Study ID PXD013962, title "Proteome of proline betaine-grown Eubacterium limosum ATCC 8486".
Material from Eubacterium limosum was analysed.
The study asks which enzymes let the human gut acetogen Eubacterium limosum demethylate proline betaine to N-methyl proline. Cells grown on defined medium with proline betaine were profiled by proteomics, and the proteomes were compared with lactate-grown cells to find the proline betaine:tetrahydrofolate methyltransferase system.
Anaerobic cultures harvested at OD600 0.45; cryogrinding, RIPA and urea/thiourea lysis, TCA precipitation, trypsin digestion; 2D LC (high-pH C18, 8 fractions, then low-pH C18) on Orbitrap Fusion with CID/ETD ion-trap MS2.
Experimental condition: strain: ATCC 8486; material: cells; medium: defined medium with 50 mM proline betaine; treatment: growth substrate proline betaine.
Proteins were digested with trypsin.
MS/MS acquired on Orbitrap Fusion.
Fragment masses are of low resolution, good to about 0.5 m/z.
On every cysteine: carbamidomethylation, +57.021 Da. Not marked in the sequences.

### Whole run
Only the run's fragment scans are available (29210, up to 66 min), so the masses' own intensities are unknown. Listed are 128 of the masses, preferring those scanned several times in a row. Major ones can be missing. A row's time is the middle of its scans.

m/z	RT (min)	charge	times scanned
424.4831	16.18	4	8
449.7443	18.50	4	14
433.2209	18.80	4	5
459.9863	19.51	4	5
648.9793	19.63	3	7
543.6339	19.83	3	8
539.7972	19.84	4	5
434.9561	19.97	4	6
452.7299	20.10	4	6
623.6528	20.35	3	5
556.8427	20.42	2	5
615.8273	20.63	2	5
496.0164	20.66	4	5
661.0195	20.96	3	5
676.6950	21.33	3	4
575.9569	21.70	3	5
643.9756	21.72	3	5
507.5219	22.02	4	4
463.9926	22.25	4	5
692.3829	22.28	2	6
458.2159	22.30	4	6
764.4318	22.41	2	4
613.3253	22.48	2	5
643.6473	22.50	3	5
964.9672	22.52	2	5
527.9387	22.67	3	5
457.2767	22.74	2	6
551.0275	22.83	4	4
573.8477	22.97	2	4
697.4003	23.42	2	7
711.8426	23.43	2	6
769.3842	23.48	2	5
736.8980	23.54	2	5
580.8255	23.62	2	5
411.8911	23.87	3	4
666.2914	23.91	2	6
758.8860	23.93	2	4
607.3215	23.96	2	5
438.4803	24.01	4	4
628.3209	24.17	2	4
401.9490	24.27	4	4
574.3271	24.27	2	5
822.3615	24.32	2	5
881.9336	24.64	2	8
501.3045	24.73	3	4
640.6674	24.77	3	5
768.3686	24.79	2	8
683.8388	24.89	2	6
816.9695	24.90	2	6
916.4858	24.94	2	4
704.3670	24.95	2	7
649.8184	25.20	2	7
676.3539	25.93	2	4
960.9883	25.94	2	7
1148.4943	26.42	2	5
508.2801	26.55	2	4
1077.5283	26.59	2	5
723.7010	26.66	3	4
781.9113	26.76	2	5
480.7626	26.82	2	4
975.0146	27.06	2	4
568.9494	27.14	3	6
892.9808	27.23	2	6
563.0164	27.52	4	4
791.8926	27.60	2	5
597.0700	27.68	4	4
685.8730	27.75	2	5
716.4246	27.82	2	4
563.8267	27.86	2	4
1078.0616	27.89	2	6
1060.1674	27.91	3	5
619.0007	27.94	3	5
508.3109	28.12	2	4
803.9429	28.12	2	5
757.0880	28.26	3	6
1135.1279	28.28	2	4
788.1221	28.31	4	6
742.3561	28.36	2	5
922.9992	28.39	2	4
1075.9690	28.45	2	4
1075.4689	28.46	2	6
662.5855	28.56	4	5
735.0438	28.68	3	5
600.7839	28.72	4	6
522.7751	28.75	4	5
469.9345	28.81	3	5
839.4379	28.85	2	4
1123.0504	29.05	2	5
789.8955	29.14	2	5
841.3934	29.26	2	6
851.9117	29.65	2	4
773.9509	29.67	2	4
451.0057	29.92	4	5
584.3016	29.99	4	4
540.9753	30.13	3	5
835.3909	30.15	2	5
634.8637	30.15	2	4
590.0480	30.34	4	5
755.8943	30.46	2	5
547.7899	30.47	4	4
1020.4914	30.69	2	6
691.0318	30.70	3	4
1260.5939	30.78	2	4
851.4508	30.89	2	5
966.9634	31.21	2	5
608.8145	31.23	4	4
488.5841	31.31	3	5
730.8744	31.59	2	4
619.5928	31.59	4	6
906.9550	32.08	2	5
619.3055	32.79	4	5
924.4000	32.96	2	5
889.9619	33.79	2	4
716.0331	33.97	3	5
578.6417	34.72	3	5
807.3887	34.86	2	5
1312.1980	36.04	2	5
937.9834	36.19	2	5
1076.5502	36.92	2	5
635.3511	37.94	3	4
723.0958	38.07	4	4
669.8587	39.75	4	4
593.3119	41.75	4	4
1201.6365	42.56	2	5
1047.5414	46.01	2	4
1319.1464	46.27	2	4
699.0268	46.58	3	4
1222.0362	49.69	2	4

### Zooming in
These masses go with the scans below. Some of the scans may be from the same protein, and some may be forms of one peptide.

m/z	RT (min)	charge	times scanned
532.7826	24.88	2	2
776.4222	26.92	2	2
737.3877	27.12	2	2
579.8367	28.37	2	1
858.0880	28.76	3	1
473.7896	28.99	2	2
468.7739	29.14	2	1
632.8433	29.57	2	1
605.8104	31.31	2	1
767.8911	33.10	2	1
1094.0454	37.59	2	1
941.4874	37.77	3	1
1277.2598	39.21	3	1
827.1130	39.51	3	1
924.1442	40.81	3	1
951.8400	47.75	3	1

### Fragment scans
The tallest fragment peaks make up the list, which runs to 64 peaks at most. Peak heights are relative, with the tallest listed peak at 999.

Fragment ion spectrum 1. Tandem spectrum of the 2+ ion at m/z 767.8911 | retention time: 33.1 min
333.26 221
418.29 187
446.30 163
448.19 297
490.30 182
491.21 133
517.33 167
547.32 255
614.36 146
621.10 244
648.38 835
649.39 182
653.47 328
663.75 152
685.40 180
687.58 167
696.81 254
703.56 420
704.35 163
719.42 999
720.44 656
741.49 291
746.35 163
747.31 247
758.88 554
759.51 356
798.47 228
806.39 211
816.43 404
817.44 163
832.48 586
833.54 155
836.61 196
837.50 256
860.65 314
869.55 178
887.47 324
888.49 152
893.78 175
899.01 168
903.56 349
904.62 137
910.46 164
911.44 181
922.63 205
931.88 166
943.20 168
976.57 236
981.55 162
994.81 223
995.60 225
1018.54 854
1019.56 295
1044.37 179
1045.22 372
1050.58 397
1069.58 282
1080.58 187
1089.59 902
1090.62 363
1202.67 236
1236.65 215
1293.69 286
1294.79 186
Best hit: AGIGFADALATVDGEK
Match probability: 99%
Runners-up: none in contention
Explained peaks: y3 333.26 | y4 448.19 | y5 547.32 | y6 648.38 | y7 719.42 | y8 832.48 | y9 903.56 | y10 1018.54 | y11 1089.59 | y12 1236.65 | y13 1293.69 | b5 446.30 | b6 517.33 | b9 816.43 | b10 887.47 | b13 1202.67 | b7-H2O 614.36 | b8-H2O 685.40 | b9-H2O 798.47 | b10-H2O 869.55 | b12-H2O 1069.58 | a5 418.29 | precursor-H2O++ 758.88 | y6 isotope 649.39 | b9 isotope 817.44 | y8 isotope 833.54 | b10 isotope 888.49 | y9 isotope 904.62 | y10 isotope 1019.56 | y11 isotope 1090.62 | y13 isotope 1294.79

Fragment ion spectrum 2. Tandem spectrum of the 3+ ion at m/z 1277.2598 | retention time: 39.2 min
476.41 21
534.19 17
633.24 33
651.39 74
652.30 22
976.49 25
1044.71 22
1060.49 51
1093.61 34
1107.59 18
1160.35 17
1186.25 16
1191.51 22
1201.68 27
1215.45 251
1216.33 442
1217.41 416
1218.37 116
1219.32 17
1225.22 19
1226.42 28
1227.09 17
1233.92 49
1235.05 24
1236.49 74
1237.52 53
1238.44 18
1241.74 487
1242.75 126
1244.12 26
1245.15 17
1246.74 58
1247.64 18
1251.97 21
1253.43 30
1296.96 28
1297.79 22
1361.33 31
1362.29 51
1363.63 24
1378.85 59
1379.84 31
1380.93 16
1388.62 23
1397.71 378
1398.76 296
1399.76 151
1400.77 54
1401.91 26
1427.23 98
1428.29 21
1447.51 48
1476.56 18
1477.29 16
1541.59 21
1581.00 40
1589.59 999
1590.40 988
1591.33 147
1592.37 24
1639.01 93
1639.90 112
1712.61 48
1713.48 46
Best hit: SGEMFVPEVMESADTMNEGMQVVKPLITDADMPTK with an M+2 precursor
Match probability: 65%
Runners-up: SGEMFVPEVMESADTMN[+0.9840]EGMQVVKPLITDADMPTK with an M+1 precursor (20%); SGEMFVPEVMESADTMNEGMQ[+0.9840]VVKPLITDADMPTK with an M+1 precursor (5%)
A deamidated peptide is hard to tell from a heavier isotope of the unmodified one.
Explained peaks under the best match: y4 476.41 | y11 1201.68 | y23++ 1253.43 | y24++ 1296.96 | y25++ 1361.33 | y29++ 1589.59 | y30++ 1639.01 | y31++ 1712.61 | b6 651.39 | b9 976.49 | b11 1236.49 | y23-H2O++ 1244.12 | b6-H2O 633.24 | b22-H2O++ 1191.51 | b6 isotope 652.30 | b11 isotope 1237.52

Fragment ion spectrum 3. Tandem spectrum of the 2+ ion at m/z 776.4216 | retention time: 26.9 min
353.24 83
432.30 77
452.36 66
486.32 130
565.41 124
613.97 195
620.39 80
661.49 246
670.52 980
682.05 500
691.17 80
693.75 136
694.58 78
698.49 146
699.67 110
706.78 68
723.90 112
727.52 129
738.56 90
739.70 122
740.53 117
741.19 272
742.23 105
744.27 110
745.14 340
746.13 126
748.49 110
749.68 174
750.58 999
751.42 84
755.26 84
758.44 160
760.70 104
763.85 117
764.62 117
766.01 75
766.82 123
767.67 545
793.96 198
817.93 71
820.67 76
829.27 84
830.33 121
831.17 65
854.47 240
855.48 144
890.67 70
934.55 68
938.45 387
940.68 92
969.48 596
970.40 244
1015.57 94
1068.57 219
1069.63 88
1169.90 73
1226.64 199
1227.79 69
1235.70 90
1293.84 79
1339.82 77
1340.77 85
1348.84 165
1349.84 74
Best hit: VIIGTVN[+0.9840]GDLHDIGK
Match probability: 98%
Runners-up: none in contention
Explained peaks: y4 432.30 | y8 854.47 | y9 969.48 | y10 1068.57 | y12 1226.64 | y12++ 613.97 | y13 1339.82 | y13++ 670.52 | b7 698.49 | b12 1235.70 | b13 1348.84 | b6-H2O 565.41 | precursor-H2O++ 767.67 | y8 isotope 855.48 | y9 isotope 970.40 | y10 isotope 1069.63 | y12 isotope 1227.79 | b13 isotope 1349.84

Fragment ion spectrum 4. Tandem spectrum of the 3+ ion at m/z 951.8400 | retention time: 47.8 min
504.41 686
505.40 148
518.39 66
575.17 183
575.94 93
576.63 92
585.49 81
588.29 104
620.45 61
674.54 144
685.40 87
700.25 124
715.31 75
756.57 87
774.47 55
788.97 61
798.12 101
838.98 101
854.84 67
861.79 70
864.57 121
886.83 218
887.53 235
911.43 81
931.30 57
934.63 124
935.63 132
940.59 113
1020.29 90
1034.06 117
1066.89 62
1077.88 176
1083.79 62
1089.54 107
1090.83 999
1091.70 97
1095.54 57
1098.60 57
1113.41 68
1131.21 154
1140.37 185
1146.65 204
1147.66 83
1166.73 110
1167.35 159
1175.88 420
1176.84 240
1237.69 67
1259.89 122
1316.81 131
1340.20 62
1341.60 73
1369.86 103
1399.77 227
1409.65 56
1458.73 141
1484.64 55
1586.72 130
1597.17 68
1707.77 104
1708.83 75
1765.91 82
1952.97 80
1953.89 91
Best hit: AVDEGIDPATIINDGLIGGMNIVAPLFK
Match probability: 50%
Runners-up: AVDEGIDPTAIINDGLIGGMNIVAPLFK (40%)
The fragments do not clearly separate these candidates.
Explained peaks under the best match: y4 504.41 | y5 575.17 | y6 674.54 | y10 1089.54 | y11 1146.65 | y12 1259.89 | y14++ 715.31 | y17++ 886.83 | y21++ 1077.88 | b6 585.49 | b7 700.25 | b16++ 798.12 | b17 1707.77 | b17++ 854.84 | b19++ 911.43 | b20 1952.97 | b21++ 1034.06 | b22++ 1090.83 | b23++ 1140.37 | b24++ 1175.88 | y20-H2O++ 1020.29 | b16-H2O++ 788.97 | b23-H2O++ 1131.21 | b24-H2O++ 1166.73 | y4 isotope 505.40 | y11 isotope 1147.66 | b17 isotope 1708.83 | b20 isotope 1953.89

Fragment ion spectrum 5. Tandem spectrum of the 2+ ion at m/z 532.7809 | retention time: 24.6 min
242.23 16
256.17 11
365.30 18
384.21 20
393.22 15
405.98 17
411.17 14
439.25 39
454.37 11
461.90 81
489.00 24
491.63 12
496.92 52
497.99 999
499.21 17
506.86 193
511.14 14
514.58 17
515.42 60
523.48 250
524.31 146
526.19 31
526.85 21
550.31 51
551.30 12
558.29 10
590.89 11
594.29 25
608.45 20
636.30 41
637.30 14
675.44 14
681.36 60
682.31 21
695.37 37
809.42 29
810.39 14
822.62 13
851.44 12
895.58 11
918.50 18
Best hit: AALQMGGAAFK
Match probability: 99%
Runners-up: none in contention
Explained peaks: y6 550.31 | y7 681.36 | y8 809.42 | y9++ 461.90 | b5 515.42 | precursor-H2O++ 523.48 | y6 isotope 551.30 | y8 isotope 810.39

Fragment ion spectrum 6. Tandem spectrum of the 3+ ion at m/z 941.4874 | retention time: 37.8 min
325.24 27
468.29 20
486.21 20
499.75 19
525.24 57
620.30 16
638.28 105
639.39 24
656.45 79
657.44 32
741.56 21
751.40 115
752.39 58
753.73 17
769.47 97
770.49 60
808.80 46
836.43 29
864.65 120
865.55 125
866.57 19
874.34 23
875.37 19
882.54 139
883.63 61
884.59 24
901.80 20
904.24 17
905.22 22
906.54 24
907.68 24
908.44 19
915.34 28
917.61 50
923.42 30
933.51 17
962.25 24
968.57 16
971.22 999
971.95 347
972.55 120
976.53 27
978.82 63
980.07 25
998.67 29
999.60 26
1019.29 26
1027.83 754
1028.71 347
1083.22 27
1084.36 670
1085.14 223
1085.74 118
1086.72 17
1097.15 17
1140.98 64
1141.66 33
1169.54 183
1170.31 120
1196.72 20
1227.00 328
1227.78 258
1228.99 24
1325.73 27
Best hit: EAGIDGLIIPDLPFEEN[+0.9840]GEVRPIAEK
Match probability: 80%
Runners-up: other (20%)
Explained peaks: y9 998.67 | y17++ 971.22 | y18++ 1027.83 | y19++ 1084.36 | y20++ 1140.98 | y21++ 1169.54 | y22++ 1227.00 | b5 486.21 | b7 656.45 | b8 769.47 | b9 882.54 | b5-H2O 468.29 | b6-H2O 525.24 | b7-H2O 638.28 | b9-H2O or y15++ 864.65 | b7-H2O isotope 639.39 | b7 isotope 657.44 | b8 isotope 770.49 | b9 isotope 883.63

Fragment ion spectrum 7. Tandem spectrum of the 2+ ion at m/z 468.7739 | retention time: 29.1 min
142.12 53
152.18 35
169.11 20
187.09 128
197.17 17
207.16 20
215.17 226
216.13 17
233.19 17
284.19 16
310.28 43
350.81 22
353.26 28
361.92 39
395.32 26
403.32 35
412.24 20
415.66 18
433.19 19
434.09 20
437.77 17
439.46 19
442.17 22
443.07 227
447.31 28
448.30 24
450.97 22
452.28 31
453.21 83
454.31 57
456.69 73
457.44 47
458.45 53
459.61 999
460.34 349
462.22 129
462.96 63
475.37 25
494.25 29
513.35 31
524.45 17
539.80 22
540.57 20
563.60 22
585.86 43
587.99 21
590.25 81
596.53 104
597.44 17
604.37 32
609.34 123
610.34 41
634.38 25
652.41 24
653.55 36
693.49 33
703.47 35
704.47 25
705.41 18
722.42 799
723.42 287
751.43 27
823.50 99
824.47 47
Best hit: LTLDVTFK
Match probability: 99%
Runners-up: none in contention
Explained peaks: y3 395.32 | y4 494.25 | y5 609.34 | y6 722.42 | y7 823.50 | y7++ 412.24 | b2 215.17 | b2-H2O 197.17 | b3-H2O 310.28 | a2 187.09 | precursor-H2O++ 459.61 | y5 isotope 610.34 | y6 isotope 723.42 | y7 isotope 824.47

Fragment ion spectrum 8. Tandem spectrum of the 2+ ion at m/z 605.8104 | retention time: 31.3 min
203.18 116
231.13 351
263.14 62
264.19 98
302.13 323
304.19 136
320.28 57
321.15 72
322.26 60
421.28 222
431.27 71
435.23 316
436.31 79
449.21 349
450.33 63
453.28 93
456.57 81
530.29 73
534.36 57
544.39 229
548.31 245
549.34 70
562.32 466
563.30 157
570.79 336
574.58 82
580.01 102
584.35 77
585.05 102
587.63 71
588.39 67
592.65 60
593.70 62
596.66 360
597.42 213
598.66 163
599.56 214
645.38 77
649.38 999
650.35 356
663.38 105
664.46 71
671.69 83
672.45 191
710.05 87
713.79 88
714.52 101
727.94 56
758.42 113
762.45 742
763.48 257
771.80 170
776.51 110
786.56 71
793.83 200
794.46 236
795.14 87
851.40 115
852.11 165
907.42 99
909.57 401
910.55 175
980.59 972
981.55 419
Best hit: TEAFITLMER
Match probability: 99%
Runners-up: none in contention
Explained peaks: y2 304.19 | y3 435.23 | y4 548.31 | y5 649.38 | y6 762.45 | y7 909.57 | y8 980.59 | b2 231.13 | b3 302.13 | b4 449.21 | b5 562.32 | b6 663.38 | b7 776.51 | b8 907.42 | y4-H2O 530.29 | b4-H2O 431.27 | b5-H2O 544.39 | b6-H2O 645.38 | b7-H2O 758.42 | a2 203.18 | a4 421.28 | a5 534.36 | precursor-H2O++ 596.66 | y3 isotope 436.31 | b4 isotope 450.33 | y4 isotope 549.34 | b5 isotope 563.30 | y5 isotope 650.35 | y6 isotope 763.48 | y7 isotope 910.55 | y8 isotope 981.55

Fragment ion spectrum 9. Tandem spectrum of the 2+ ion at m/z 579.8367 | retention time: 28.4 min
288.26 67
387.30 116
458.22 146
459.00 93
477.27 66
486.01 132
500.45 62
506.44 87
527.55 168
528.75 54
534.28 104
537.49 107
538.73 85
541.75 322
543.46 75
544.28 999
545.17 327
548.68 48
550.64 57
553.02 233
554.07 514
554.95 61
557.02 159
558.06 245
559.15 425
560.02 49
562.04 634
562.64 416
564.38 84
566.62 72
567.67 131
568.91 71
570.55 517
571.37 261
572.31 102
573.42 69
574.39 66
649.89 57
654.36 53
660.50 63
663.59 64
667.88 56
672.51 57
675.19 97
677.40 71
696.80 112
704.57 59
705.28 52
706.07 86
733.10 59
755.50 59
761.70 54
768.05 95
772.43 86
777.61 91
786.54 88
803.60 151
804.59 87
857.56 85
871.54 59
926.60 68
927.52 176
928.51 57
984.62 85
Best hit: GMIATNALVIR
Match probability: 98%
Runners-up: none in contention
Explained peaks: y2 288.26 | y3 387.30 | y4 500.45 | y7 786.54 | y8 857.56 | y9++ 486.01 | b8 772.43 | b9 871.54 | b10 984.62 | b8-NH3 755.50 | precursor-H2O++ 570.55

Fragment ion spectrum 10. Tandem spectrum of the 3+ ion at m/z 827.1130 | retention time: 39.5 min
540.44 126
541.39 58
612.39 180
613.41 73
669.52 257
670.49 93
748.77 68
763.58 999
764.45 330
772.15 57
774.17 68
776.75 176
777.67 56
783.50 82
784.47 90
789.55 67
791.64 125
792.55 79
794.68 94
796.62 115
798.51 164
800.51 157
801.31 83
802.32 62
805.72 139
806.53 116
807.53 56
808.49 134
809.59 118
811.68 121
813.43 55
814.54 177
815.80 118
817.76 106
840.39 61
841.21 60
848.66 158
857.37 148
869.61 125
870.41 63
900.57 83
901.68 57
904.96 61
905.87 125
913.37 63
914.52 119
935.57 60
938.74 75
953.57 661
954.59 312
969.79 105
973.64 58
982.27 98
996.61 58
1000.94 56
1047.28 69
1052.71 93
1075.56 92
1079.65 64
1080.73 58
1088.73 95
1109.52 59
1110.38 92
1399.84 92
Best hit: AGADLIELGIPFSDPIAEGPVIQR with an M+1 precursor
Match probability: 90%
Runners-up: none in contention
Explained peaks: y5 612.39 | y6 669.52 | y7 798.51 | y8 869.61 | y10 1079.65 | y10++ 540.44 | y14++ 763.58 | y16++ 848.66 | y17++ 904.96 | y18++ 969.79 | b6 541.39 | b8 783.50 | b10 953.57 | b14 1399.84 | b16++ 805.72 | b22++ 1088.73 | b10-H2O 935.57 | b16-H2O++ 796.62 | b20-H2O++ 973.64 | y5 isotope 613.41 | y8 isotope 870.41 | b10 isotope 954.59

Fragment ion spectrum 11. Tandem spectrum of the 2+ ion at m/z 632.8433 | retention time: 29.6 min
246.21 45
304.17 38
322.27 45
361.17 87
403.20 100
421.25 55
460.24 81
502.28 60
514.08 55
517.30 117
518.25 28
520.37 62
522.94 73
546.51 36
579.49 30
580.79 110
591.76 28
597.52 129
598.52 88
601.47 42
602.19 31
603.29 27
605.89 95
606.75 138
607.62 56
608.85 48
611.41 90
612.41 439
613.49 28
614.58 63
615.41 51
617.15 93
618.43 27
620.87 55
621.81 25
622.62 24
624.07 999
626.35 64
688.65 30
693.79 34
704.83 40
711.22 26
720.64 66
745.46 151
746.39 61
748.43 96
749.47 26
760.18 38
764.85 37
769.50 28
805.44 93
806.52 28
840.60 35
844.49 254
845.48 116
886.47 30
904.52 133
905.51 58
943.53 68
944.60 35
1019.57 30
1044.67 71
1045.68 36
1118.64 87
Best hit: GYTVVDLGVDVK
Match probability: 99%
Runners-up: none in contention
Explained peaks: y2 246.21 | y3 361.17 | y4 460.24 | y5 517.30 | y7 745.46 | y8 844.49 | y9 943.53 | y10 1044.67 | y10++ 522.94 | b3 322.27 | b4 421.25 | b5 520.37 | b7 748.43 | b8 805.44 | b9 904.52 | b10 1019.57 | b11 1118.64 | y6-H2O 612.41 | b3-H2O 304.17 | b4-H2O 403.20 | b5-H2O 502.28 | b9-H2O 886.47 | precursor-H2O++ 624.07 | y5 isotope 518.25 | y6-H2O isotope 613.49 | y7 isotope 746.39 | b7 isotope 749.47 | b8 isotope 806.52 | y8 isotope 845.48 | b9 isotope 905.51 | y9 isotope 944.60 | y10 isotope 1045.68

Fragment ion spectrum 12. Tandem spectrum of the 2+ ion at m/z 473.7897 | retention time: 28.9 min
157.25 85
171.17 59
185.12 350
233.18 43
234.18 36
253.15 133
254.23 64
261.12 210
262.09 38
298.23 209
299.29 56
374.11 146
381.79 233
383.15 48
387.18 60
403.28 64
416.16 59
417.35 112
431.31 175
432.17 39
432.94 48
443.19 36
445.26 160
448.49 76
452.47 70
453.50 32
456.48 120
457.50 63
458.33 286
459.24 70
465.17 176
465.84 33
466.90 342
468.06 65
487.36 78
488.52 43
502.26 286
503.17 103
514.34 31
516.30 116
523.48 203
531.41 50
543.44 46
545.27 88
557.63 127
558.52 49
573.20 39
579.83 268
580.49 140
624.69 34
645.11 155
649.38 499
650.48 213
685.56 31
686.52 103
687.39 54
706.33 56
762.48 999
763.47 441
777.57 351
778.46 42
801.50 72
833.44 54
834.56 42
Best hit: IALFAGINK
Match probability: 50%
Runners-up: LALFAGINK (50%)
The I/L forms fit the peaks equally well.
Explained peaks under the best match: y2 261.12 | y3 374.11 | y4 431.31 | y5 502.26 | y6 649.38 | y7 762.48 | y7++ 381.79 | y8 833.44 | b2 185.12 | b3 298.23 | b4 445.26 | b5 516.30 | b7 686.52 | a2 157.25 | y4 isotope 432.17 | y5 isotope 503.17 | y6 isotope 650.48 | b7 isotope 687.39 | y7 isotope 763.47

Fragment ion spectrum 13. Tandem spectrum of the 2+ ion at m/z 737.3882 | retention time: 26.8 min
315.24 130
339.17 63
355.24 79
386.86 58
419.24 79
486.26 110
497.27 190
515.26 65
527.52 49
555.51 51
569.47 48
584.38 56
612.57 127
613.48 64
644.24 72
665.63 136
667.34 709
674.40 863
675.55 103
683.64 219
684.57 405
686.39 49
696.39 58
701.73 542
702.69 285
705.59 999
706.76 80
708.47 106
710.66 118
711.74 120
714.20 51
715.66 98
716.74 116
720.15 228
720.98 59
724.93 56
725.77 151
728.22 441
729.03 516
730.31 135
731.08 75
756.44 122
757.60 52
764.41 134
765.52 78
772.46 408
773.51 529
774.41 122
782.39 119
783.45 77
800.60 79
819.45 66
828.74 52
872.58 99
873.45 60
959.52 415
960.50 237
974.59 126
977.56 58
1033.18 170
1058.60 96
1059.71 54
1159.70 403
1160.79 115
Best hit: WQTVSVVPTTAER
Match probability: 99%
Runners-up: none in contention
Explained peaks: y6 674.40 | y7 773.51 | y8 872.58 | y9 959.52 | y10 1058.60 | y11 1159.70 | b2 315.24 | b4 515.26 | b7 800.60 | y7-NH3 756.44 | b4-H2O 497.27 | b5-H2O 584.38 | precursor-H2O++ 728.22 | y6 isotope 675.55 | y7-NH3 isotope 757.60 | y7 isotope 774.41 | y8 isotope 873.45 | y9 isotope 960.50 | y10 isotope 1059.71 | y11 isotope 1160.79

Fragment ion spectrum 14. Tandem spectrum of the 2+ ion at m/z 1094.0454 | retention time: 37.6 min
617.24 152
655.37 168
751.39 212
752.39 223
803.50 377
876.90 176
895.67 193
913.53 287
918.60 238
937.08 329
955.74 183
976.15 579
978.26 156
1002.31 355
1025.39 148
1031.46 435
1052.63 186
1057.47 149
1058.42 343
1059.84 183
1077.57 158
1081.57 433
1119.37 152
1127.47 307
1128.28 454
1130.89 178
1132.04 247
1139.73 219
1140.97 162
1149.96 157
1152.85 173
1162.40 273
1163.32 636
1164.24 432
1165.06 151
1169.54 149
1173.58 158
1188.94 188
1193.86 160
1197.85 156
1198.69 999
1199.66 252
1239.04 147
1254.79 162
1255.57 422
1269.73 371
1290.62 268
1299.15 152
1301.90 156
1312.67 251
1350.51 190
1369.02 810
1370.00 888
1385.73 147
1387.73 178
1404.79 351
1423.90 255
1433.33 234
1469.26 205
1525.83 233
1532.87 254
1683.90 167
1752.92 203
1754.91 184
Best hit: AILEDIQNCVLDGELDEIK
Match probability: 99%
Runners-up: none in contention
Explained peaks: y5 617.24 | y7 803.50 | y8 918.60 | y9 1031.46 | y10 1130.89 | y11 1290.62 | y12 1404.79 | y13 1532.87 | y17++ 1002.31 | y18++ 1058.42 | b6 655.37 | b9 1057.47 | b11 1269.73 | b15 1683.90 | y12-NH3 1387.73 | b10-NH3 1139.73 | b13-H2O 1423.90

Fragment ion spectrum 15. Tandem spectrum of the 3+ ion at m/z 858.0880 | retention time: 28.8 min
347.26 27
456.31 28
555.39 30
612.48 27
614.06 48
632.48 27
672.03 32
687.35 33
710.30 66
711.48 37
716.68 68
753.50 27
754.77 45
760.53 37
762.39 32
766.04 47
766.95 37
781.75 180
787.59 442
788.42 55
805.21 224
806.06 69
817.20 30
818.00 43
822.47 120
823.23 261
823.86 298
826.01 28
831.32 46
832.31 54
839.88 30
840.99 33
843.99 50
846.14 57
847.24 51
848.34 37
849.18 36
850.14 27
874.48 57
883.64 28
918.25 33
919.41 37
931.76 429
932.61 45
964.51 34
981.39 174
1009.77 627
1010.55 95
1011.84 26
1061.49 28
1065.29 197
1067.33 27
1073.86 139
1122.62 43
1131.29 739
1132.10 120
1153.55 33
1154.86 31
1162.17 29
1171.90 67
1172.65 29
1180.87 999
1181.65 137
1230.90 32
Best hit: IVVDQGVDNYQDEAGNWIQRPR
Match probability: 90%
Runners-up: none in contention
Explained peaks: y15++ 931.76 | y16++ 981.39 | y17++ 1009.77 | y18++ 1073.86 | y19++ 1131.29 | y20++ 1180.87 | y20+++ 787.59 | b5 555.39 | b6 612.48 | y20-H2O+++ or y20-NH3+++ 781.75

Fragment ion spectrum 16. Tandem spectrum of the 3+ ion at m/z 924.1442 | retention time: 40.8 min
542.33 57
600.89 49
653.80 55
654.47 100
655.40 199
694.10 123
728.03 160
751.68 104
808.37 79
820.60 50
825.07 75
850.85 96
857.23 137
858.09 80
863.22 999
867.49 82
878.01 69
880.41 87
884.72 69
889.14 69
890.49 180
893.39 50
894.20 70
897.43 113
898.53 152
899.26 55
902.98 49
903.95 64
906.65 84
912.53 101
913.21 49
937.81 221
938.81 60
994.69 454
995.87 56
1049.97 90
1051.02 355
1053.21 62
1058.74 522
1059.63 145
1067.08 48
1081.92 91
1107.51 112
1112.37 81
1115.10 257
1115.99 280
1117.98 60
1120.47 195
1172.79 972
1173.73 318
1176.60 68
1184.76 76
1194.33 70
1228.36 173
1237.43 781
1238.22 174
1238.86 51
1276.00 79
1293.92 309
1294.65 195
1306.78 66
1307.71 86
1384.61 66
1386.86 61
Against scan 14, the neutral mass is about 583.33 Da heavier. The peaks in common include scan 14's b6. Shifted by that mass, divided by the ion's charge: that scan's y7 to 1386.86 (y12 here), y17++ to 1293.92 (y22++ here).
Best hit: AILEDIQNCVLDGELDEIKDLVQK
Match probability: 99%
Runners-up: none in contention
Explained peaks: y10++ 600.89 | y12 1386.86 | y12++ 694.10 | y13++ 751.68 | y16++ 937.81 | y17++ 994.69 | y18++ 1058.74 | y19++ 1115.10 | y20++ 1172.79 | y21++ 1237.43 | y22++ 1293.92 | y22+++ 863.22 | b5 542.33 | b6 655.40 | b8 897.43 | b12 1384.61 | b8-NH3 880.41

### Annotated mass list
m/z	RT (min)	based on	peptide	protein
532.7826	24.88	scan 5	AALQMGGAAFK	Penicillin-binding protein (A0AAC9QWY6)
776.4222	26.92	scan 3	VIIGTVN[+0.9840]GDLHDIGK	Methyltransferase (A0AAC9QX04)
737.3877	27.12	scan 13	WQTVSVVPTTAER	Penicillin-binding protein (A0AAC9QWY6)
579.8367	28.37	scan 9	GMIATNALVIR	trmR
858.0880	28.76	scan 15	IVVDQGVDNYQDEAGNWIQRPR	Penicillin-binding protein (A0AAC9QWY6)
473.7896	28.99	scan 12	IALFAGINK (I or L uncertain)	fabZ
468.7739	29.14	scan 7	LTLDVTFK	fabZ
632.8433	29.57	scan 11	GYTVVDLGVDVK	Methyltransferase (A0AAC9QX04)
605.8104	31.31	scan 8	TEAFITLMER	trpA
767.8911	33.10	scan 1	AGIGFADALATVDGEK	fabZ
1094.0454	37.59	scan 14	AILEDIQNCVLDGELDEIK	Methyltransferase (A0AAC9QX04)
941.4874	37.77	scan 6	EAGIDGLIIPDLPFEEN[+0.9840]GEVRPIAEK (uncertain)	trpA, if the peptide is right
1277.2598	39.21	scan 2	SGEMFVPEVMESADTMNEGMQVVKPLITDADMPTK with an M+2 precursor (uncertain)	Methyltransferase (A0AAC9QX04)
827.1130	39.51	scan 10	AGADLIELGIPFSDPIAEGPVIQR with an M+1 precursor	trpA
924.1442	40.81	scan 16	AILEDIQNCVLDGELDEIKDLVQK	Methyltransferase (A0AAC9QX04)
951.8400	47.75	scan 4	AVDEGIDPATIINDGLIGGMNIVAPLFK (only a guess)	Methyltransferase (A0AAC9QX04), if the peptide is right

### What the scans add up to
- Scans 1, 7 and 12: 3 peptides of 3-hydroxyacyl-[acyl-carrier-protein] dehydratase (fabZ, A0AAC9QW93). These scans cover residues 82-90, 103-110 and 114-129 of its 141 residues.
- Scans 2, 3, 11, 14 and 16: 5 peptides of Methyltransferase (B2M23_16855, A0AAC9QX04). These scans cover residues 2-25, 54-88, 91-105 and 116-127 of its 211 residues. Scan 4 may belong here too.
- Scans 5, 13 and 15: 3 peptides of Penicillin-binding protein (B2M23_17335, A0AAC9QWY6). These scans cover residues 148-160, 313-334 and 495-505 of its 685 residues.
- Scans 8 and 10: 2 peptides of Tryptophan synthase alpha chain (trpA, A0AAC9W483). These scans cover residues 30-63 of its 261 residues. Scan 6 may belong here too.